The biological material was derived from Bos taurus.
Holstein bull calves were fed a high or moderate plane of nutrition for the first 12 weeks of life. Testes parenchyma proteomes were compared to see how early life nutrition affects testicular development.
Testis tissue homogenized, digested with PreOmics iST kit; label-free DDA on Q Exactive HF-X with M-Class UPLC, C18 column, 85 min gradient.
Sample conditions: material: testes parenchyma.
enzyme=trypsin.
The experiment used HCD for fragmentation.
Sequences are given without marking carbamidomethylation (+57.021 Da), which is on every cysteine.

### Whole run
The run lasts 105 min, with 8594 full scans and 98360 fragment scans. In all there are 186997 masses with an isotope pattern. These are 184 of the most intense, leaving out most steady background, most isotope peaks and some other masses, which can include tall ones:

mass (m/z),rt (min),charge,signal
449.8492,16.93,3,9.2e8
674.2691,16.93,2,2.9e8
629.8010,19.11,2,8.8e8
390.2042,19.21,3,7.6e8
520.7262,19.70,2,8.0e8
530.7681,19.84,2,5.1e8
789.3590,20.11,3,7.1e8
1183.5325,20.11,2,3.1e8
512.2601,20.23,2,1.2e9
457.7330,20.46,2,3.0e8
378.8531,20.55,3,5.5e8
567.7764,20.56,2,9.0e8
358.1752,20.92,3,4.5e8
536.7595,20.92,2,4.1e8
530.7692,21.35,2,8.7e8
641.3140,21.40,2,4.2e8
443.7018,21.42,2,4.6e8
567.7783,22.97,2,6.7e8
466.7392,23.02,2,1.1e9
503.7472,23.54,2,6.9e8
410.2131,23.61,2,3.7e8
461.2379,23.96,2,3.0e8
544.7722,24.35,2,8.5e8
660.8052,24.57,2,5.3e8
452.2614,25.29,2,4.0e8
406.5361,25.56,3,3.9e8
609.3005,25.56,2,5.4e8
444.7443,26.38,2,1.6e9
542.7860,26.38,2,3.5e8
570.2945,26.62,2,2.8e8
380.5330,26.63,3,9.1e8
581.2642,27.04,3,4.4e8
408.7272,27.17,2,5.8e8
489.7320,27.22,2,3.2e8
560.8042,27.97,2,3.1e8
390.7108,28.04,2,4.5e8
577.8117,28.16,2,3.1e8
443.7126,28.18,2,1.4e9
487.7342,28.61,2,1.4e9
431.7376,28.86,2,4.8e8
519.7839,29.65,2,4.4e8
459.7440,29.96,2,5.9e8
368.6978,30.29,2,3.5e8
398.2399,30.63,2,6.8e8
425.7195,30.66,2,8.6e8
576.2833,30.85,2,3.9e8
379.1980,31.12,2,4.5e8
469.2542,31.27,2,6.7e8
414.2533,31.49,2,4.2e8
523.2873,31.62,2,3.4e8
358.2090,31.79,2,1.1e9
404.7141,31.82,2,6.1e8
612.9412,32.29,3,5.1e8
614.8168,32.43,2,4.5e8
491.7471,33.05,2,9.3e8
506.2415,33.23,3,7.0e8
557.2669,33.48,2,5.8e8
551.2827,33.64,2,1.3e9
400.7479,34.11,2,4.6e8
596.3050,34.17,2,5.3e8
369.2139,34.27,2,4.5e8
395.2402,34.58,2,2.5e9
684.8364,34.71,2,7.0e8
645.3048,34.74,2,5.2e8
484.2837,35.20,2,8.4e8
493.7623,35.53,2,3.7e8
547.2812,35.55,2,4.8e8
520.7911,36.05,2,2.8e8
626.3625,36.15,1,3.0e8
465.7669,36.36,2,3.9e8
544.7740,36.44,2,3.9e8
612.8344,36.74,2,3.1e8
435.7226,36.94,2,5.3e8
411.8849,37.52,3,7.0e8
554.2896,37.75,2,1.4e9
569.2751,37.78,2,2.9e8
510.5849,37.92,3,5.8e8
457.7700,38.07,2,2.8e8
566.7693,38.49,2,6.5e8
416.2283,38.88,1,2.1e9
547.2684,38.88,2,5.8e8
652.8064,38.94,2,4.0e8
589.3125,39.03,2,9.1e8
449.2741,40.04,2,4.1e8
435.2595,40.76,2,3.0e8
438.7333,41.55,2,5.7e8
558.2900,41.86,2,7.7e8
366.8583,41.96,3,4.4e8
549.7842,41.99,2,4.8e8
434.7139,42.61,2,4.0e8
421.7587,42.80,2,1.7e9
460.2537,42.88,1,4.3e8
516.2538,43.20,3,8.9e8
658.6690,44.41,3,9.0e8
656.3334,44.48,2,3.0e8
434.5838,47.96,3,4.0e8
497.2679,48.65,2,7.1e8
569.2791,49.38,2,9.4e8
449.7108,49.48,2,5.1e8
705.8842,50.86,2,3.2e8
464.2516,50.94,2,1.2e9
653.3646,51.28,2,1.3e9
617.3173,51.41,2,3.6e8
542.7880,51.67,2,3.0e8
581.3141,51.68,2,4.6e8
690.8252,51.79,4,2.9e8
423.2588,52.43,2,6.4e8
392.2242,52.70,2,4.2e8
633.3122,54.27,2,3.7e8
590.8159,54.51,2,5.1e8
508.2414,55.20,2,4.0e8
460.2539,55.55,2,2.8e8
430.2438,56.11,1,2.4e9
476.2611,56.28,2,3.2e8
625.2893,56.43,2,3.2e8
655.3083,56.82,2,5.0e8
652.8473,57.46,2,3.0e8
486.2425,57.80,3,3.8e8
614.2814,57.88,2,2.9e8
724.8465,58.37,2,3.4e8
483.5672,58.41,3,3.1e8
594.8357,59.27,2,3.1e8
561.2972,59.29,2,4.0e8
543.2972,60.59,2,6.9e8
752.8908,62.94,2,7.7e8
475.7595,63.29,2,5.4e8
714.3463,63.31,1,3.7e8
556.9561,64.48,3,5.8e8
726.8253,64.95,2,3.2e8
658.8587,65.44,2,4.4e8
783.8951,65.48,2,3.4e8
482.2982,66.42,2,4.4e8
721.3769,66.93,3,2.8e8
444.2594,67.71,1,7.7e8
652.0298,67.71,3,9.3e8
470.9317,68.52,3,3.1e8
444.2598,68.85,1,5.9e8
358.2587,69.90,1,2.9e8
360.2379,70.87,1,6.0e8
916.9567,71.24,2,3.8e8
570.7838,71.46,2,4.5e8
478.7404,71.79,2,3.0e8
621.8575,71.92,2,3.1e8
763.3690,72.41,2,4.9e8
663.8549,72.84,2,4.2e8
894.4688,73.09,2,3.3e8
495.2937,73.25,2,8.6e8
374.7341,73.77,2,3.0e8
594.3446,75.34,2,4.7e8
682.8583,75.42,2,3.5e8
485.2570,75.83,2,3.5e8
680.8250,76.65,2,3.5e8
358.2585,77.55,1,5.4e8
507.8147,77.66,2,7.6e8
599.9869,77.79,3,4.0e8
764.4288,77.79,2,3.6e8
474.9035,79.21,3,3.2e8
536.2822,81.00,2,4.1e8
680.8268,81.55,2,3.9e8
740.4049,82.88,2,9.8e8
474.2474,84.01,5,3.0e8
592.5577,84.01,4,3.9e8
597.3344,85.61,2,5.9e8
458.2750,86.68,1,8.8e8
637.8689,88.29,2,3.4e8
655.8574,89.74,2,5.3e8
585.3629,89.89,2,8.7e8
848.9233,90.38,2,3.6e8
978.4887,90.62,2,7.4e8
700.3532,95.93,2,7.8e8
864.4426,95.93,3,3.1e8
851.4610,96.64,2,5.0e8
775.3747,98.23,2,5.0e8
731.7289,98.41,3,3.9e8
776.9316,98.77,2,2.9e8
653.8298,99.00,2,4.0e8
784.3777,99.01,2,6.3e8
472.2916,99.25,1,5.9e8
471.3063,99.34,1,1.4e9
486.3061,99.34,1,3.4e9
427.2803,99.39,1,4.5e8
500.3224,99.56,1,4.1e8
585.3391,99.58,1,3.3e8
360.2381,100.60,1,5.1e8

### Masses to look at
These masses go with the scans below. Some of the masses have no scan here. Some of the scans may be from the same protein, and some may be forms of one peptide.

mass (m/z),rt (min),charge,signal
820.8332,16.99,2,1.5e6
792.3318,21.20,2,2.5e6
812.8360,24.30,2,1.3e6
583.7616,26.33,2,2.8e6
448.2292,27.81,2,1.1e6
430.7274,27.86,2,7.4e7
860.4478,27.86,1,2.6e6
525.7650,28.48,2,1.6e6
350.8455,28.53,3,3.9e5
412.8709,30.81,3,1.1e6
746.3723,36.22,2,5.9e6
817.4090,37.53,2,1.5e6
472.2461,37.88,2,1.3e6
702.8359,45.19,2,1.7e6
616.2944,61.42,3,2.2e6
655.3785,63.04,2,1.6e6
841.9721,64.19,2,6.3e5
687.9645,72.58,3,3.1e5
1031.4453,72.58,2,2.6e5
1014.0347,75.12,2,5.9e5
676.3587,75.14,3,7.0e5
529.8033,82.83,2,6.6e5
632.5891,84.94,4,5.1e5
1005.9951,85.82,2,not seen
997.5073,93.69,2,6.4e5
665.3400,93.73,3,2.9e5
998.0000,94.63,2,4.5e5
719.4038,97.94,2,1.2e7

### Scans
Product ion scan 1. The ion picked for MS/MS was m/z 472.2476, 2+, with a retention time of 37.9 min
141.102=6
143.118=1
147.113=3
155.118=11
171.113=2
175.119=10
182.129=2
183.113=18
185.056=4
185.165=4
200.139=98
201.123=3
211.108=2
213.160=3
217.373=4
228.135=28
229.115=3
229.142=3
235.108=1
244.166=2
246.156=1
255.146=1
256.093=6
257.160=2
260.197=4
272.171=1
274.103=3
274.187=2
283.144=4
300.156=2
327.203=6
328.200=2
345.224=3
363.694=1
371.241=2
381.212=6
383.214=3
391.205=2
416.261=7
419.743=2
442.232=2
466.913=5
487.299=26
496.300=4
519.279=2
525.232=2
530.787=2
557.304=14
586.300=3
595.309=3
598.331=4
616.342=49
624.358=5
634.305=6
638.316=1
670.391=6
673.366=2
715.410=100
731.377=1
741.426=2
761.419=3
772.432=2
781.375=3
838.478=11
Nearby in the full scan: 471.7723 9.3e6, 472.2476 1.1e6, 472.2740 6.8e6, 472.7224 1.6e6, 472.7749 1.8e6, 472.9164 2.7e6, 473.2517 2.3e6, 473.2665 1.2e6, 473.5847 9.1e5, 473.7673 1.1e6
Ion assignments:
- 175.119: y1
- 272.171: y2
- 371.241: y3
- 557.304: y5
- 670.391: y6
- 741.426: y7
- 274.103: b3
- 255.146: y2-NH3
- 185.056: b2-H2O
- 256.093: b3-H2O
Sequence: DSALGEVPR (90%)

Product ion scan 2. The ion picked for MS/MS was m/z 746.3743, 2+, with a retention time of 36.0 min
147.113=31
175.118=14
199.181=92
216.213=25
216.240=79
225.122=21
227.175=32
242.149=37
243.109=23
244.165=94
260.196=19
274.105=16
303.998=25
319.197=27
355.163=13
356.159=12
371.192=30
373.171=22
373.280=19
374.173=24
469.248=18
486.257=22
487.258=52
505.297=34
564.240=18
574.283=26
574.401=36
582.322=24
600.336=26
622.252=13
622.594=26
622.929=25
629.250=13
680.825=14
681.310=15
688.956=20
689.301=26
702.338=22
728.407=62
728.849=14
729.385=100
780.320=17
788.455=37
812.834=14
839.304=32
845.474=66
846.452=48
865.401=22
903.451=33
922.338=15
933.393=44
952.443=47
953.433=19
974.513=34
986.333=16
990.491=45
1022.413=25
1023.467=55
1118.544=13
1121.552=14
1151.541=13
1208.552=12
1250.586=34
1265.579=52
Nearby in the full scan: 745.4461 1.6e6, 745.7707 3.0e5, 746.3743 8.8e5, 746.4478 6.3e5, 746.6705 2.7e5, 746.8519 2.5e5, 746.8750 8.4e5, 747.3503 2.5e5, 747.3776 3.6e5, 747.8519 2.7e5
Ion assignments:
- 147.113: y1
- 244.165: y2
- 487.258: y5
- 574.283: y6
- 702.338: y7
- 865.401: y8
- 952.443: y9
- 1023.467: y10
- 1151.541: y11
- 1208.552: y12
- 1265.579: y13
- 227.175: b2
- 469.248: y5-H2O
- 680.825: y14-H2O^2+
- 681.310: y14-NH3^2+
- 199.181: a2
Sequence: LLGGQASYQSAGDPK (99%)
Likely co-fragmented peptide: GANDFM(ox)CDEMER, charge 2, m/z 745.77; its peaks: y1 175.118, b3 243.109, y4 564.240, y6 839.304, y7 986.333

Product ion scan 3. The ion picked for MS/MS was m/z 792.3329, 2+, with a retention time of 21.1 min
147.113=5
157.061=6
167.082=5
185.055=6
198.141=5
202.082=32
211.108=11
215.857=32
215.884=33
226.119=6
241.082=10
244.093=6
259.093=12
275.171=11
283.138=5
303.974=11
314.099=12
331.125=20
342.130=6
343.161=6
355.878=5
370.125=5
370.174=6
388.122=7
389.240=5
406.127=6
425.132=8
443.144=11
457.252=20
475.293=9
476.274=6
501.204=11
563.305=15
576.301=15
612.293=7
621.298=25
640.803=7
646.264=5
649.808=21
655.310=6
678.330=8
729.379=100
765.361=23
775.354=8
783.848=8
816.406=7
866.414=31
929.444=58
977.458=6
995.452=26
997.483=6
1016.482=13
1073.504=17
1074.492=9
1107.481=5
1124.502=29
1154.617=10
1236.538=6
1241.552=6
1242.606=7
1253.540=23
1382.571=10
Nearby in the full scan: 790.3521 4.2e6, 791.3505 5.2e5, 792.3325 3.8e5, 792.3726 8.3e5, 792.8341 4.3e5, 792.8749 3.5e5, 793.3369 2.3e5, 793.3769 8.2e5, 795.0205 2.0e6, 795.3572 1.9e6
Ion assignments:
- 147.113: y1
- 389.240: y3
- 476.274: y4
- 563.305: y5
- 678.330: y6
- 765.361: y7
- 866.414: y8
- 995.452: y9
- 1124.502: y10
- 1253.540: y11
- 1382.571: y12
- 202.082: b2
- 331.125: b3
- 1107.481: y10-NH3
- 185.055: b2-NH3
- 314.099: b3-NH3
- 443.144: b4-NH3
Sequence: SNEEEETSDSSLEK (99%)

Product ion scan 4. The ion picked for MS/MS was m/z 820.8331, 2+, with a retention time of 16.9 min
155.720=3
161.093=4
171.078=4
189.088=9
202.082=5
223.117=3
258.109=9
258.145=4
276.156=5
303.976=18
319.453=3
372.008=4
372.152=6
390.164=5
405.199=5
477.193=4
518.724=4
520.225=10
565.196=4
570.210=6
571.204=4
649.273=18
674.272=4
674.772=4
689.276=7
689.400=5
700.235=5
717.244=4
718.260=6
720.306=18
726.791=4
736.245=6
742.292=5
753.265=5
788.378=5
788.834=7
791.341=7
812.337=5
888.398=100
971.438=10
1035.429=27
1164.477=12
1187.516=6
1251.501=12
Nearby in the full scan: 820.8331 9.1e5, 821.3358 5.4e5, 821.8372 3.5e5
Ion assignments:
- 276.156: y2
- 405.199: y3
- 520.225: y4
- 649.273: y5
- 720.306: y6
- 791.341: y7
- 888.398: y8
- 1035.429: y9
- 1164.477: y10
- 1251.501: y11
- 726.791: y13^2+
- 189.088: b2
- 390.164: b4
- 477.193: b5
- 753.265: b7
- 258.145: y2-H2O
- 971.438: y9-CH4SO
- 674.272: y12-H2O^2+
- 674.772: y12-NH3^2+
- 171.078: b2-H2O
- 258.109: b3-H2O
- 372.152: b4-H2O
- 689.276: b7-CH4SO
- 736.245: b7-NH3
- 161.093: a2
- 788.834: parent-CH4SO^2+
- 202.082: internal SN
Sequence: STSNSEM(ox)PAAEDEEK (99%)

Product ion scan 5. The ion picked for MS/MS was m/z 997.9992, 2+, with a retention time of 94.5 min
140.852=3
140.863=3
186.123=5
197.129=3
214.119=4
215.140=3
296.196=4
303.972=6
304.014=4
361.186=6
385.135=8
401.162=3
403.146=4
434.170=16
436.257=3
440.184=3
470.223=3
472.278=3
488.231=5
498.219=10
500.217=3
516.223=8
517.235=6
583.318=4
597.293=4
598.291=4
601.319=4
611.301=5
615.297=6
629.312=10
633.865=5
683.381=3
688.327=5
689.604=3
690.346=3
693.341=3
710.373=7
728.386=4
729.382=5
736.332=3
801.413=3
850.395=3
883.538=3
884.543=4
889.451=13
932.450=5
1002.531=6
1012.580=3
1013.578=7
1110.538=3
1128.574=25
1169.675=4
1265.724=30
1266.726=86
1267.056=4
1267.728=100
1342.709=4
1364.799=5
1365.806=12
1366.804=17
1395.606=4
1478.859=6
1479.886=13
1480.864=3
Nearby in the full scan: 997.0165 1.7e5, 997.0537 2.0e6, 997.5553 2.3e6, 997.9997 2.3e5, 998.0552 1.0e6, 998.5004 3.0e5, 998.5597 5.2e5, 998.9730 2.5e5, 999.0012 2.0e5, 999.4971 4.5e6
Ion assignments:
- 688.327: y7
- 801.413: y8
- 932.450: y9
- 1128.574: y11
- 1342.709: y13
- 214.119: b2
- 361.186: b3
- 736.332: b6-H2O
- 850.395: b7-NH3
- 186.123: a2
Sequence: NVFYETLPVMIN(deam)GNGPTK (30%); or NVFYETLPVMINGN(deam)GPTK (25%)
Positional isomers that this scan does not fully resolve.

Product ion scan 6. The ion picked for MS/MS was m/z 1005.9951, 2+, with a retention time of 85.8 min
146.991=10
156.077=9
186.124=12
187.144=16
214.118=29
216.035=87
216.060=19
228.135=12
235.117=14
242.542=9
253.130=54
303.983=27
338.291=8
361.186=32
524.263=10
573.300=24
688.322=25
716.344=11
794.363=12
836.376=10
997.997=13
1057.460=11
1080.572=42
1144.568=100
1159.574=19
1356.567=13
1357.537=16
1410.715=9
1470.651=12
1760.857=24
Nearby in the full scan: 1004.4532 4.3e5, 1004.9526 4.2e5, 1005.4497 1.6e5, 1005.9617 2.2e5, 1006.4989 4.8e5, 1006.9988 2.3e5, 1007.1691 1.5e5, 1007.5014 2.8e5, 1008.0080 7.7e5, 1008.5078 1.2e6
Ion assignments:
- 573.300: y6
- 688.322: y7
- 524.263: y10^2+
- 1144.568: y11
- 214.118: b2
- 361.186: b3
- 1080.572: y11-CH4SO
- 186.124: a2
Sequence: NVFYETLPVM(ox)IN(deam)GNGPTK (75%); or NVFYETLP(ox)VMIN(deam)GNGPTK (10%)
Positional isomers that this scan does not fully resolve.

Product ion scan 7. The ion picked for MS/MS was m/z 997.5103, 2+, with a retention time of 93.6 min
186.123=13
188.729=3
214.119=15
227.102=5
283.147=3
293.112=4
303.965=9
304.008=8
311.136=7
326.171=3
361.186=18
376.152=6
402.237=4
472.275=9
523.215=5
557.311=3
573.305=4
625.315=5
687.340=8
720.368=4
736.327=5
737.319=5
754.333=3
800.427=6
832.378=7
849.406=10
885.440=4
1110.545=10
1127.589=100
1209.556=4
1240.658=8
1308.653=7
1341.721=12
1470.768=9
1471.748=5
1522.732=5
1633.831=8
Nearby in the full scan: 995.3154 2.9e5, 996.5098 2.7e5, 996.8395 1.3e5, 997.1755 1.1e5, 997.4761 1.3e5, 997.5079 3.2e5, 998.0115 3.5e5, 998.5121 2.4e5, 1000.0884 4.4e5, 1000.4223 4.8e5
Ion assignments:
- 402.237: y4
- 573.305: y6
- 687.340: y7
- 800.427: y8
- 1127.589: y11
- 1240.658: y12
- 1341.721: y13
- 1470.768: y14
- 1633.831: y15
- 214.119: b2
- 361.186: b3
- 754.333: b6
- 1110.545: y11-NH3
- 736.327: b6-H2O
- 737.319: b6-NH3
- 849.406: b7-H2O
- 186.123: a2
- 293.112: internal YE
Sequence: NVFYETLPVMINGNGPTK (99%)

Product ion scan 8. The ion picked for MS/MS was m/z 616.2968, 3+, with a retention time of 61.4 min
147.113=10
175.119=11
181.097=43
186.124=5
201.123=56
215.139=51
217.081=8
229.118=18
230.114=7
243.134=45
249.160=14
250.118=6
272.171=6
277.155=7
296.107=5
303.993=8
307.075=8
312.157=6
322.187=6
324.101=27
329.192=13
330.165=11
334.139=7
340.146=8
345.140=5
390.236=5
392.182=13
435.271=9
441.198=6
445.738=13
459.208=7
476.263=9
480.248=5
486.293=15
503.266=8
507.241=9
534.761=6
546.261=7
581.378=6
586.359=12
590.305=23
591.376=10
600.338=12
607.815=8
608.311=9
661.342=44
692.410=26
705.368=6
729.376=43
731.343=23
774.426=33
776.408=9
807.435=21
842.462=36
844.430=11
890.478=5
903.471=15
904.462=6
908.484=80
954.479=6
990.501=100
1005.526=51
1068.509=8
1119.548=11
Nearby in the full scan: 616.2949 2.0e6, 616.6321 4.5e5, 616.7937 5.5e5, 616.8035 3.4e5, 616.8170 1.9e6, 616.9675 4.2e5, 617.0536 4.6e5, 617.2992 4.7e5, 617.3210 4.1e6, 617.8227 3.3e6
Ion assignments:
- 175.119: y1
- 546.261: y4
- 731.343: y6
- 844.430: y7
Sequence: SDGVSDTEVLLNAENQR (90%)

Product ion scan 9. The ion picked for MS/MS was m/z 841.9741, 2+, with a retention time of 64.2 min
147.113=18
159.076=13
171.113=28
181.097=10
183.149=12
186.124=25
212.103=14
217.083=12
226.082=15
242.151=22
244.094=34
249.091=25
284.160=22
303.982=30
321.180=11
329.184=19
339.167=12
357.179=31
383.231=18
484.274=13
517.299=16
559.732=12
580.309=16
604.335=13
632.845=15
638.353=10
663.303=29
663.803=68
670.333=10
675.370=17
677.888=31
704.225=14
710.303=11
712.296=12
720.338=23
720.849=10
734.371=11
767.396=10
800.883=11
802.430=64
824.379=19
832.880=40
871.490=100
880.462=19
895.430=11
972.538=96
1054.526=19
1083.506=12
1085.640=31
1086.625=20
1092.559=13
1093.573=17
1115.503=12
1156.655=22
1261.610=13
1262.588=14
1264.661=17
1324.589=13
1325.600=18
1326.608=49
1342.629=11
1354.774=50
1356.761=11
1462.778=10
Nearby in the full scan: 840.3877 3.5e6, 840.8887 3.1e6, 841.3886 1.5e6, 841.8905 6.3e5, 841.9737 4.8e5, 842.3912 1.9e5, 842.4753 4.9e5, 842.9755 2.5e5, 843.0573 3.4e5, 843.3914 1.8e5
Ion assignments:
- 147.113: y1
- 321.180: y3
- 517.299: y5
- 604.335: y6
- 675.370: y7
- 871.490: y9
- 972.538: y10
- 1085.640: y11
- 1156.655: y12
- 1354.774: y14
- 677.888: y14^2+
- 171.113: b2
- 242.151: b3
- 329.184: b4
- 580.309: b7-H2O
- 284.160: internal SPV
- 357.179: internal ASPT
- 383.231: internal PTAI
Sequence: GLASPTAITPVASPVSSK (99%)

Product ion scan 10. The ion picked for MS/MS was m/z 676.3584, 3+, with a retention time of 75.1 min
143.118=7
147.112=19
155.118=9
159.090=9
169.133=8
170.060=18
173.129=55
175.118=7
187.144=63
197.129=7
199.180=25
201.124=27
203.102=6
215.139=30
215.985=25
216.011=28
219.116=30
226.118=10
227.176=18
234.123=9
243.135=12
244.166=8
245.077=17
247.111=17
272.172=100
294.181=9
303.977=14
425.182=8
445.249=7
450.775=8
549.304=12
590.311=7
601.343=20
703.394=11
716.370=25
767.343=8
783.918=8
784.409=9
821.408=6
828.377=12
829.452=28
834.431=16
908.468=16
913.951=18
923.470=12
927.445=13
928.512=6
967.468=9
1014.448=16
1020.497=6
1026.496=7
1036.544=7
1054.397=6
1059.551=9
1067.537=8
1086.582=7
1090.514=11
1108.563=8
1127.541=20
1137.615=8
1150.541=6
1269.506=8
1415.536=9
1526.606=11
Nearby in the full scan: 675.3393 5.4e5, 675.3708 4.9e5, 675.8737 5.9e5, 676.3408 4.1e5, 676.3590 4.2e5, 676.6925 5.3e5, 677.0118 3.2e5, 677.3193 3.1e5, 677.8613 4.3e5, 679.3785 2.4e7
Ion assignments:
- 175.118: y1
- 445.249: y4
- 601.343: y6
- 716.370: y7
- 829.452: y8
- 928.512: y9
- 1086.582: y11
- 247.111: b2
- 783.918: y16-H2O^2+
- 784.409: y16-NH3^2+
- 923.470: b9-H2O
- 219.116: a2
Sequence: M(ox)VPVPQTTAGTVLDGVNVGR (90%)

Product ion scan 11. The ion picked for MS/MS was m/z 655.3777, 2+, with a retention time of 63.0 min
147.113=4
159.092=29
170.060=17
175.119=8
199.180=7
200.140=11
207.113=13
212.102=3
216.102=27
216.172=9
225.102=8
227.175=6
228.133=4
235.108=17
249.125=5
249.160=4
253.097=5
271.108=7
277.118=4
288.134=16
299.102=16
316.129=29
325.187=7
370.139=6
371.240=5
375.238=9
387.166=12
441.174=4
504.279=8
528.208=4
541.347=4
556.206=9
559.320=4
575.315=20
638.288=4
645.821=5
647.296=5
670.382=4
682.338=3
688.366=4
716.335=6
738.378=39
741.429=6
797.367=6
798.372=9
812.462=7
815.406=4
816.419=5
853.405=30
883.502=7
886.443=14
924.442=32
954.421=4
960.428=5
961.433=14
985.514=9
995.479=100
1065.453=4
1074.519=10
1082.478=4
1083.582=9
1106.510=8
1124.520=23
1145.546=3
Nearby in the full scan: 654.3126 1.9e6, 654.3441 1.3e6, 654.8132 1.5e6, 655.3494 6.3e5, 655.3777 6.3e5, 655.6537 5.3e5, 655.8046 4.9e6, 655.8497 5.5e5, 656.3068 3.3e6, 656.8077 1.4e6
Ion assignments:
- 175.119: y1
- 371.240: y3
- 541.347: y5
- 670.382: y6
- 741.429: y7
- 812.462: y8
- 883.502: y9
- 1083.582: y11
- 227.175: b2
- 199.180: a2
Sequence: ILAEAAAEGIPVR (90%)

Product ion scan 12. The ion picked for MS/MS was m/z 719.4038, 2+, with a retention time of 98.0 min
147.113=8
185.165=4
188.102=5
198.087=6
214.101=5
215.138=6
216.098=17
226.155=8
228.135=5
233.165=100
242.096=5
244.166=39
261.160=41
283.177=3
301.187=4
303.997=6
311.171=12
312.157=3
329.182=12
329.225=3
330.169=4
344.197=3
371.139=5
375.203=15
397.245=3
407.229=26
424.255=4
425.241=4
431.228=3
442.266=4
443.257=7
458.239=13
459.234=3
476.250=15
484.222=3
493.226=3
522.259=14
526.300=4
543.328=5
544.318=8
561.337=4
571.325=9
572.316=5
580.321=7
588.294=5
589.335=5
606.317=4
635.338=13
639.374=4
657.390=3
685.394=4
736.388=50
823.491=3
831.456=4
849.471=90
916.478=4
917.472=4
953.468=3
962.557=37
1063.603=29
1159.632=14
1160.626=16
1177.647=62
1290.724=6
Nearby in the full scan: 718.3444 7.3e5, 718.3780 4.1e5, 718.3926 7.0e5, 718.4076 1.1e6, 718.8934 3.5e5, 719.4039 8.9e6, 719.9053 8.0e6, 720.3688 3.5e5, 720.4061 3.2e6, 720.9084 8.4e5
Ion assignments:
- 147.113: y1
- 244.166: y2
- 407.229: y3
- 522.259: y4
- 635.338: y5
- 736.388: y6
- 849.471: y7
- 425.241: y7^2+
- 962.557: y8
- 1063.603: y9
- 1177.647: y10
- 1290.724: y11
- 261.160: b2
- 375.203: b3
- 476.250: b4
- 589.335: b5
- 226.155: y2-H2O
- 831.456: y7-H2O
- 1159.632: y10-H2O
- 1160.626: y10-NH3
- 580.321: y10-H2O^2+
- 458.239: b4-H2O
- 571.325: b5-H2O
- 685.394: b6-NH3
- 233.165: a2
- 561.337: a5
- 188.102: internal NT-CO
- 198.087: internal NT-H2O
- 215.138: internal TL
- 216.098: internal NT
- 228.135: internal LN
- 311.171: internal LNT-H2O
- 312.157: internal TLD-H2O
- 329.182: internal LNT
- 330.169: internal TLD
- 442.266: internal LNTL
- 493.226: internal TLDY
Sequence: FLNTLLTLDYPK (99%)

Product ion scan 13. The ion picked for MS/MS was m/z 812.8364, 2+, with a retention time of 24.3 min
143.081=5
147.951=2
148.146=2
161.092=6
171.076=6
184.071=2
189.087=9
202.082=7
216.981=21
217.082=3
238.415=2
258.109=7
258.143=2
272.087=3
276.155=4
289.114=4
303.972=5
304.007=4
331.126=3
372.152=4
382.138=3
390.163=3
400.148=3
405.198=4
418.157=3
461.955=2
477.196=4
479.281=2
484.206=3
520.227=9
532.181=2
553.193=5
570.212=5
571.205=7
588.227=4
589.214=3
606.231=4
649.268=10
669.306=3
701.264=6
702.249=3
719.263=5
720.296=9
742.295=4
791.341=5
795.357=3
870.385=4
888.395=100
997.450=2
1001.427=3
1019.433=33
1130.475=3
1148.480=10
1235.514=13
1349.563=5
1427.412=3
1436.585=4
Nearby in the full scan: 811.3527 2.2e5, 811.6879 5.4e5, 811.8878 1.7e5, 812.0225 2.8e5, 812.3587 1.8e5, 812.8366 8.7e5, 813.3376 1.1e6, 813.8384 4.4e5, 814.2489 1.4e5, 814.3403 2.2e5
Relative to scan 4, the neutral mass is about 15.99 Da lighter. The peaks in common include scan 4's b5, y2, y3, y4, y5, y6, y7 and y8. Shifted by that mass: scan 4's y9 to 1019.433, y10 to 1148.480, y11 to 1235.514.
Ion assignments:
- 276.155: y2
- 405.198: y3
- 520.227: y4
- 649.268: y5
- 720.296: y6
- 791.341: y7
- 888.395: y8
- 1019.433: y9
- 1148.480: y10
- 1235.514: y11
- 1349.563: y12
- 1436.585: y13
- 189.087: b2
- 390.163: b4
- 477.196: b5
- 606.231: b6
- 258.143: y2-H2O
- 870.385: y8-H2O
- 1001.427: y9-H2O
- 1130.475: y10-H2O
- 171.076: b2-H2O
- 258.109: b3-H2O
- 372.152: b4-H2O
- 588.227: b6-H2O
- 589.214: b6-NH3
- 719.263: b7-H2O
- 161.092: a2
- 143.081: internal AA
- 184.071: internal SN-H2O
- 202.082: internal SN
- 217.082: internal SE
- 289.114: internal SNS
- 331.126: internal NSE
- 418.157: internal SNSE
- 484.206: internal PAAED
Sequence: STSNSEMPAAEDEEK (99%)

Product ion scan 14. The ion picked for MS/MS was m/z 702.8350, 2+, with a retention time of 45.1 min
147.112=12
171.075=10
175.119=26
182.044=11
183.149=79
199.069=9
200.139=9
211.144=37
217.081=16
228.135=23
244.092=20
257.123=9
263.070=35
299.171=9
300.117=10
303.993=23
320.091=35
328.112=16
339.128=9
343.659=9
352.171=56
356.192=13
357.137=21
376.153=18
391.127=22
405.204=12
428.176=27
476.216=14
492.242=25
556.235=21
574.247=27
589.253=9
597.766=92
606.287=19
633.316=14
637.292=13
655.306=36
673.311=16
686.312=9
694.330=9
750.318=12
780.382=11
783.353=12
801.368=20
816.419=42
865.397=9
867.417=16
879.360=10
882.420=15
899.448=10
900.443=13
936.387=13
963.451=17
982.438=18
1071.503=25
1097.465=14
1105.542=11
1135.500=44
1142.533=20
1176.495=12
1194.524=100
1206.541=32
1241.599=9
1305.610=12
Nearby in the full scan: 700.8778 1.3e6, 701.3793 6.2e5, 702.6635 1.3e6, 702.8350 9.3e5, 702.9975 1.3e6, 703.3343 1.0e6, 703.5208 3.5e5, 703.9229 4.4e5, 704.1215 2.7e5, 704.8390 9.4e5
Ion assignments:
- 147.112: y1
- 633.316: y6
- 780.382: y7
- 867.417: y8
- 982.438: y9
- 1097.465: y10
- 1194.524: y11
- 597.766: y11^2+
- 211.144: b2
- 1176.495: y11-H2O
- 589.253: y11-NH3^2+
- 405.204: b4-H2O
- 183.149: a2
- 694.330: parent-NH3^2+
- 328.112: internal PDD
Sequence: PLPDDSFGATEQK (99%)

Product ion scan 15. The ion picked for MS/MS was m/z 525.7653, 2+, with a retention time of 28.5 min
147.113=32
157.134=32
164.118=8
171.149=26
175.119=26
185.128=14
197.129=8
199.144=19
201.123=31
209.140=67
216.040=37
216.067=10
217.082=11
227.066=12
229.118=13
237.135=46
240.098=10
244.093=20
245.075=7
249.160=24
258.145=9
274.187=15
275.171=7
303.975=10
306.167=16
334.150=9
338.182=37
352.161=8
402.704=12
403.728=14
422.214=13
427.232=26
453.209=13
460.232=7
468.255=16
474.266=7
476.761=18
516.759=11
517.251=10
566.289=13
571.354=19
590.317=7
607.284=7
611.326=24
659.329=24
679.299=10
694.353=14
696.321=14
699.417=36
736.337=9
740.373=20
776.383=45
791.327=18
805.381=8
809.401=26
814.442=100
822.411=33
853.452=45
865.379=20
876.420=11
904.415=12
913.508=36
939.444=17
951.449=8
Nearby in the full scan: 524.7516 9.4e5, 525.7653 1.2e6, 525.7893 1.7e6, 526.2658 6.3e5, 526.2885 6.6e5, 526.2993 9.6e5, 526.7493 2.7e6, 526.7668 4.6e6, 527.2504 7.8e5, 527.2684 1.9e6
Ion assignments:
- 175.119: y1
- 338.182: y2
- 453.209: y3
- 566.289: y4
- 694.353: y5
- 822.411: y6
- 951.449: y7
- 229.118: b2
- 876.420: b7
- 805.381: y6-NH3
- 402.704: y6-H2O^2+
- 696.321: b6-NH3
- 201.123: a2
- 516.759: parent-H2O^2+
- 517.251: parent-NH3^2+
Sequence: VEQQLDYR (99%)
Likely co-fragmented peptide: HVDQPLSVR, charge 2, m/z 525.79; its peaks: b2 237.135, y2 274.187, b3 352.161, y5 571.354, y6 699.417, y7 814.442, y8 913.508

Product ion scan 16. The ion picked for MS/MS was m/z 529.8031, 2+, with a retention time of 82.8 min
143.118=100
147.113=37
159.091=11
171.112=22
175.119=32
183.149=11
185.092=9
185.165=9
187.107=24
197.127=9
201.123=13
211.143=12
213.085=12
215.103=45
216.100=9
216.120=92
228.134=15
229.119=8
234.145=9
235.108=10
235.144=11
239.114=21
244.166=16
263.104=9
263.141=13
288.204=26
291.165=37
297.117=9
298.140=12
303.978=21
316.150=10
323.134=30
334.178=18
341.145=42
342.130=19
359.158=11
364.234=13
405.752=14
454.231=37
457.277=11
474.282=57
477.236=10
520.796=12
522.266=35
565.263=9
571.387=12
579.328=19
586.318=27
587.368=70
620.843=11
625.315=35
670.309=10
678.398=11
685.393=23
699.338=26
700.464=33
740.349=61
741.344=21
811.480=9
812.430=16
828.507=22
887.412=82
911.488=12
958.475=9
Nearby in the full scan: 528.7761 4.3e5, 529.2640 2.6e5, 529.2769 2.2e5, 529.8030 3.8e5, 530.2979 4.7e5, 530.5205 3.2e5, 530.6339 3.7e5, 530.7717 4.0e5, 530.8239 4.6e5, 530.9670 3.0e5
Ion assignments:
- 175.119: y1
- 288.204: y2
- 474.282: y3
- 587.368: y4
- 700.464: y5
- 828.507: y6
- 359.158: b3
- 811.480: y6-NH3
- 213.085: b2-H2O
- 341.145: b3-H2O
- 342.130: b3-NH3
- 454.231: b4-H2O
- 520.796: parent-H2O^2+
- 159.091: immonium W
Sequence: ETQLLWLR (99%)
Likely co-fragmented peptide: VYALPEDLVEVNPK, charge 3, m/z 529.29; its peaks: y1 147.113, y2 244.166, b2 263.141, b3 334.178, y4 457.277, y5 586.318, y6 685.393

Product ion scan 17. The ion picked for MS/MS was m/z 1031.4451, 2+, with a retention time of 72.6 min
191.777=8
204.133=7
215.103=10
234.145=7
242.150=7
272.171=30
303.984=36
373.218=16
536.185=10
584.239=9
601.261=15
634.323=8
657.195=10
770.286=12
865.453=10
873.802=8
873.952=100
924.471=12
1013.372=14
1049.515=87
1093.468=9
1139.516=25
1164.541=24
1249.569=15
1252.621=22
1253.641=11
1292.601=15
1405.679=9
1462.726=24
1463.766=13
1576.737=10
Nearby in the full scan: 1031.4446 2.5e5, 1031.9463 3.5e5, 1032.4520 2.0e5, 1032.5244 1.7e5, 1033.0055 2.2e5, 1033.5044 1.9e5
Ion assignments:
- 272.171: y2
- 373.218: y3
- 634.323: y5
- 1049.515: y9
- 1164.541: y10
- 1292.601: y11
- 1405.679: y12
- 657.195: b5
- 770.286: b6
- 1013.372: b8
- 536.185: internal DCM(ox)L
Sequence: AYDCM(ox)LQDPGNFNFTPR (90%)

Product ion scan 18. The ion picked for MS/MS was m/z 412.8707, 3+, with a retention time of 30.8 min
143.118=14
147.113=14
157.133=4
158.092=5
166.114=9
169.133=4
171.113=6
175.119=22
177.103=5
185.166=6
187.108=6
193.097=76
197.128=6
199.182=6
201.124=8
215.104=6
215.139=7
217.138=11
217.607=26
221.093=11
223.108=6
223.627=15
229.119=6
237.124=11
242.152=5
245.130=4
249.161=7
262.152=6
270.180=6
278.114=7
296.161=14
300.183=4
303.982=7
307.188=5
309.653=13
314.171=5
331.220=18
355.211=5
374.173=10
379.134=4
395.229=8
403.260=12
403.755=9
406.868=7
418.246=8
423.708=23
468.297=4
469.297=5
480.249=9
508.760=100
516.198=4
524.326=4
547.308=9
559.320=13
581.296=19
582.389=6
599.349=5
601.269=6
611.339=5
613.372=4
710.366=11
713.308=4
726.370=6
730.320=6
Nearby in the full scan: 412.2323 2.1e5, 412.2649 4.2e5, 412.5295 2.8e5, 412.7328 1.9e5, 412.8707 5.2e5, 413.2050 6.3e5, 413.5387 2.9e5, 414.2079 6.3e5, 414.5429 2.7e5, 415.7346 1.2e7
Ion assignments:
- 175.119: y1
- 331.220: y2
- 166.114: y2^2+
- 223.627: y3^2+
- 309.653: y5^2+
- 374.173: y6^2+
- 423.708: y7^2+
- 480.249: y8^2+
- 508.760: y9^2+
- 221.093: b2
- 278.114: b3
- 158.092: y1-NH3
- 601.269: y5-NH3
- 730.320: y6-NH3
- 193.097: a2
- 406.868: parent-H2O^3+
- 143.118: internal GL-CO
- 171.113: internal GL
- 201.124: internal VE-CO
- 229.119: internal VE
- 270.180: internal GLV
Sequence: GYGLVEGDDRR (99%)

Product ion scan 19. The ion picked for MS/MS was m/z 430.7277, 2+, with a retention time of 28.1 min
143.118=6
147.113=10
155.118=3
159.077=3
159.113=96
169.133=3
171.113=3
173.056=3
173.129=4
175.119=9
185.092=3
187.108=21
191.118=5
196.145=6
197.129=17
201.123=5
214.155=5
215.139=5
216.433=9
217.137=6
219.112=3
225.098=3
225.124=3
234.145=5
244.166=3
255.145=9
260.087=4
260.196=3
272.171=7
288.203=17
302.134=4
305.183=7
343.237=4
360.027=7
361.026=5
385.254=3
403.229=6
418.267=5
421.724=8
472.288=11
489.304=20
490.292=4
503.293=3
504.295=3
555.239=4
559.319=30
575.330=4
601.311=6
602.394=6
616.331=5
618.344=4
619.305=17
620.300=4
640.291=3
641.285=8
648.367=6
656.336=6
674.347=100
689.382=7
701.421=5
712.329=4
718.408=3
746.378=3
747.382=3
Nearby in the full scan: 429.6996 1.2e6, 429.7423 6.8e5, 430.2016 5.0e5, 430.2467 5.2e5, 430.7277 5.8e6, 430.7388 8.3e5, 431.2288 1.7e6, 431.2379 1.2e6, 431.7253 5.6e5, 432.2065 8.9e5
Ion assignments:
- 175.119: y1
- 272.171: y2
- 385.254: y3
- 472.288: y4
- 559.319: y5
- 674.347: y6
- 187.108: b2
- 302.134: b3
- 255.145: y2-NH3
- 656.336: y6-H2O
- 159.113: a2
- 421.724: parent-H2O^2+
- 173.129: internal SL-CO
- 201.123: internal SL
Sequence: SVDSSLPR (99%)

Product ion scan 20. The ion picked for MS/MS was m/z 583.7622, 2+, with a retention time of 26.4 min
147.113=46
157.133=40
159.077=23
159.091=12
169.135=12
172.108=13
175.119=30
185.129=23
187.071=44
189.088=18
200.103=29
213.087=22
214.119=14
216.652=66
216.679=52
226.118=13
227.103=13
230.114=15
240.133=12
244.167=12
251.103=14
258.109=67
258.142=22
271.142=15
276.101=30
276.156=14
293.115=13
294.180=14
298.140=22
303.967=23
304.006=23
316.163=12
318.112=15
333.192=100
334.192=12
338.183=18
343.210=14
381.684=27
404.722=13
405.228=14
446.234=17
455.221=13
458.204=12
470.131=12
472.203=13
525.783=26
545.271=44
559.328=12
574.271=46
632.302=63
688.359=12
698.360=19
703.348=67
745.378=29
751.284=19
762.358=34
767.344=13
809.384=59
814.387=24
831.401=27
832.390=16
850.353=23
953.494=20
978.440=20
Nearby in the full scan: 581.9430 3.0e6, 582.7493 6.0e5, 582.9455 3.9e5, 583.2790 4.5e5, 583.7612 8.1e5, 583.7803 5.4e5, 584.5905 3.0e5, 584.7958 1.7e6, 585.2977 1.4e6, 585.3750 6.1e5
Ion assignments:
- 147.113: y1
- 333.192: y2
- 545.271: y4
- 632.302: y5
- 703.348: y6
- 831.401: y7
- 978.440: y8
- 189.088: b2
- 316.163: y2-NH3
- 814.387: y7-NH3
- 318.112: b3-H2O
- 159.091: immonium W
Sequence: STM(ox)QASPDWK (99%)

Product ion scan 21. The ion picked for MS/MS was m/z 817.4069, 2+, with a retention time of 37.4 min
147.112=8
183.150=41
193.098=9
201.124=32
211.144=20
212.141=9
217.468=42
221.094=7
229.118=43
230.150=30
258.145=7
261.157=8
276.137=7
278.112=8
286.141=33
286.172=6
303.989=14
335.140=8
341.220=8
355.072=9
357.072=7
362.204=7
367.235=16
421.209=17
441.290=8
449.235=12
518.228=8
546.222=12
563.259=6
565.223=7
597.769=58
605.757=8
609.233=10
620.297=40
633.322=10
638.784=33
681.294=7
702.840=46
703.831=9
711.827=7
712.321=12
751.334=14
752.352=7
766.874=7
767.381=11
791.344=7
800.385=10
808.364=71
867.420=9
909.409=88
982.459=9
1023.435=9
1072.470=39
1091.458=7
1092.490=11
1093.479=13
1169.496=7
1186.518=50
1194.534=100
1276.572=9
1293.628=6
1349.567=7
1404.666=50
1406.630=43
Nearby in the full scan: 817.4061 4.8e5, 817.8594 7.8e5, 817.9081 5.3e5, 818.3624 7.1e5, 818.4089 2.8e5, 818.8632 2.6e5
Against scan 14, this peptide measures about 229.14 Da heavier. The peaks in common include that scan's y1, y6, y8, y9, y11 and y11^2+.
Ion assignments:
- 147.112: y1
- 633.322: y6
- 867.420: y8
- 982.459: y9
- 1194.534: y11
- 597.769: y11^2+
- 1404.666: y13
- 702.840: y13^2+
- 766.874: y14^2+
- 230.150: b2
- 767.381: b7
- 258.145: y2-NH3
- 212.141: b2-H2O
- 276.137: internal FGA
Sequence: TKPLPDDSFGATEQK (99%)
Likely co-fragmented peptide: VEGYNYTGMGNSTNK, charge 2, m/z 817.86; its peaks: b2 229.118, y2 261.157, b3 286.141, y3 362.204, y4 449.235, y6 620.297, y8 808.364, y9 909.409, y10 1072.470, y11 1186.518

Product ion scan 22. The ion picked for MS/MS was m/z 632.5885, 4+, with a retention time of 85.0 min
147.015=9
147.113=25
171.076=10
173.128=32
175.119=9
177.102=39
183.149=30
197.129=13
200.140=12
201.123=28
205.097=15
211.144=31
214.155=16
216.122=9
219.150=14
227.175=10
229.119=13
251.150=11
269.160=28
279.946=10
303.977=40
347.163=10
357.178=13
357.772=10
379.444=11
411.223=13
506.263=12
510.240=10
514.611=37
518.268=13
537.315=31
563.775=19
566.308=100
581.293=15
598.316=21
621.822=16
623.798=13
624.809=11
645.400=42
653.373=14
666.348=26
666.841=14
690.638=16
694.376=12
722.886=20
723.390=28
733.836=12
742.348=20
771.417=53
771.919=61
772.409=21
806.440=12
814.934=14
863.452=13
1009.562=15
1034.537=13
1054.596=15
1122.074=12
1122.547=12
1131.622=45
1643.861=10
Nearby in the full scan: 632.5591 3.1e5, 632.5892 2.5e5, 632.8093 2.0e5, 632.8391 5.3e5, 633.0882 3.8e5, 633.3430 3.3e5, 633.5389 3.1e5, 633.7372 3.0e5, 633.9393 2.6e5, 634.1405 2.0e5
Ion assignments:
- 175.119: y1
- 653.373: y5
- 1131.622: y9
- 566.308: y9^2+
- 666.348: y11^2+
- 722.886: y12^2+
- 771.417: y13^2+
- 514.611: y13^3+
- 814.934: y14^2+
- 598.316: b5
- 621.822: y10-H2O^2+
- 581.293: b5-NH3
- 694.376: b6-NH3
- 214.155: a2
- 357.178: internal LEN
- 411.223: internal PLAE
- 723.390: y12^2+ M+1
- 771.919: y13^2+ M+1
Sequence: QILENLSTSPLAEPPHFVEHIR (90%)

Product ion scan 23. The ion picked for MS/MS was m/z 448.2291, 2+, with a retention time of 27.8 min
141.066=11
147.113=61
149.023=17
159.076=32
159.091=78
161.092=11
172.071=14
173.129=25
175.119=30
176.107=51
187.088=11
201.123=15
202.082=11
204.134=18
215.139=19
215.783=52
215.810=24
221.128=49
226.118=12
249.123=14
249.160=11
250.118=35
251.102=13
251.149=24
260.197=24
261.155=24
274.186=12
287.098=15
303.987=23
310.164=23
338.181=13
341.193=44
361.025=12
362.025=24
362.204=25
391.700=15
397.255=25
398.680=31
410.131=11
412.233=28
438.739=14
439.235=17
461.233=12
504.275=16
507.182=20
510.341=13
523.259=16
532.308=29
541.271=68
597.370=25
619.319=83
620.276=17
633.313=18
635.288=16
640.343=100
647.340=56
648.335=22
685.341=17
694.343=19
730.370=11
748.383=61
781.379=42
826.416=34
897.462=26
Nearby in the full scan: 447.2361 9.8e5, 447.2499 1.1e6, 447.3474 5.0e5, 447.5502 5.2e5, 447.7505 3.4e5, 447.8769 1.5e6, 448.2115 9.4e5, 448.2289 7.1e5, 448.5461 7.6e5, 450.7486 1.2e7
Ion assignments:
- 147.113: y1
- 261.155: y2
- 362.204: y3
- 532.308: y5
- 647.340: y6
- 748.383: y7
- 249.123: b2
- 730.370: y7-H2O
- 221.128: a2
Sequence: FTDGITNK (99%)
Likely co-fragmented peptide: ASNGDAWVEAHGK, charge 3, m/z 447.88; its peaks: b2 159.076, y2 204.134, y3 341.193, y4 412.233, y5 541.271, y6 640.343, y7 826.416, y8 897.462

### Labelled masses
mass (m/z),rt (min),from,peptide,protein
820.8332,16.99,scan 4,STSNSEM(ox)PAAEDEEK,SVIL
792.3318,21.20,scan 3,SNEEEETSDSSLEK,SVIL
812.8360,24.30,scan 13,STSNSEMPAAEDEEK,SVIL
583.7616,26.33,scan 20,STM(ox)QASPDWK,SVIL
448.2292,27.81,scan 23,FTDGITNK,ETNK2
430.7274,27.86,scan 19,SVDSSLPR,SVIL
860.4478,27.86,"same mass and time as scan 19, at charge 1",SVDSSLPR,SVIL
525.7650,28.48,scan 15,VEQQLDYR,AFDN
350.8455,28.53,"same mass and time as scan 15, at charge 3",VEQQLDYR,AFDN
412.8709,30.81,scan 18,GYGLVEGDDRR,SVIL
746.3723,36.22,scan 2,LLGGQASYQSAGDPK,SVIL
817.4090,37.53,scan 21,TKPLPDDSFGATEQK,SVIL
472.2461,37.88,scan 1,DSALGEVPR,SVIL
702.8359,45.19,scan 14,PLPDDSFGATEQK,SVIL
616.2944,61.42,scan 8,SDGVSDTEVLLNAENQR,SVIL
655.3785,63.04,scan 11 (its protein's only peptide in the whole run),ILAEAAAEGIPVR,YIF1B (rests on one peptide)
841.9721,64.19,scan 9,GLASPTAITPVASPVSSK,SVIL
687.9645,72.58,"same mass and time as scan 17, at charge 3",AYDCM(ox)LQDPGNFNFTPR,SVIL
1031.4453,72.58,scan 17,AYDCM(ox)LQDPGNFNFTPR,SVIL
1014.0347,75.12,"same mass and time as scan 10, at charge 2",M(ox)VPVPQTTAGTVLDGVNVGR,SVIL
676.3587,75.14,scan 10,M(ox)VPVPQTTAGTVLDGVNVGR,SVIL
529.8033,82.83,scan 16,ETQLLWLR,ETNK2
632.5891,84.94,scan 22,QILENLSTSPLAEPPHFVEHIR,NTAN1
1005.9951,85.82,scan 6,NVFYETLPVM(ox)IN(deam)GNGPTK (site uncertain),PLOD2
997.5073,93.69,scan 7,NVFYETLPVMINGNGPTK,PLOD2
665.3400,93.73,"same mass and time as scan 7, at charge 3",NVFYETLPVMINGNGPTK,PLOD2
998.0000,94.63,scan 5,NVFYETLPVMIN(deam)GNGPTK (only a guess),"PLOD2, if the peptide is right"
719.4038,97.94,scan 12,FLNTLLTLDYPK,PLOD2

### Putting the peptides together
- Scans 1, 2, 3, 4, 8, 9, 10, 13, 14, 17, 18, 19, 20 and 21: 13 peptides of Supervillin (SVIL, O46385). These scans cover residues 56-69, 190-206, 236-244, 650-664, 875-889, 1002-1011, 1202-1219, 1294-1301, 1516-1530, 1695-1725 and 1966-1982 of its 2194 residues.
- Scans 6, 7 and 12: 2 peptides of Procollagen-lysine,2-oxoglutarate 5-dioxygenase 2 (PLOD2, A7MB83). These scans cover residues 246-263 and 318-329 of its 762 residues. Scan 5 may belong here too.
- Scans 16 and 23: 2 peptides of ethanolamine kinase (ETNK2, F1MRD9). These scans cover residues 58-65 and 273-280 of its 356 residues.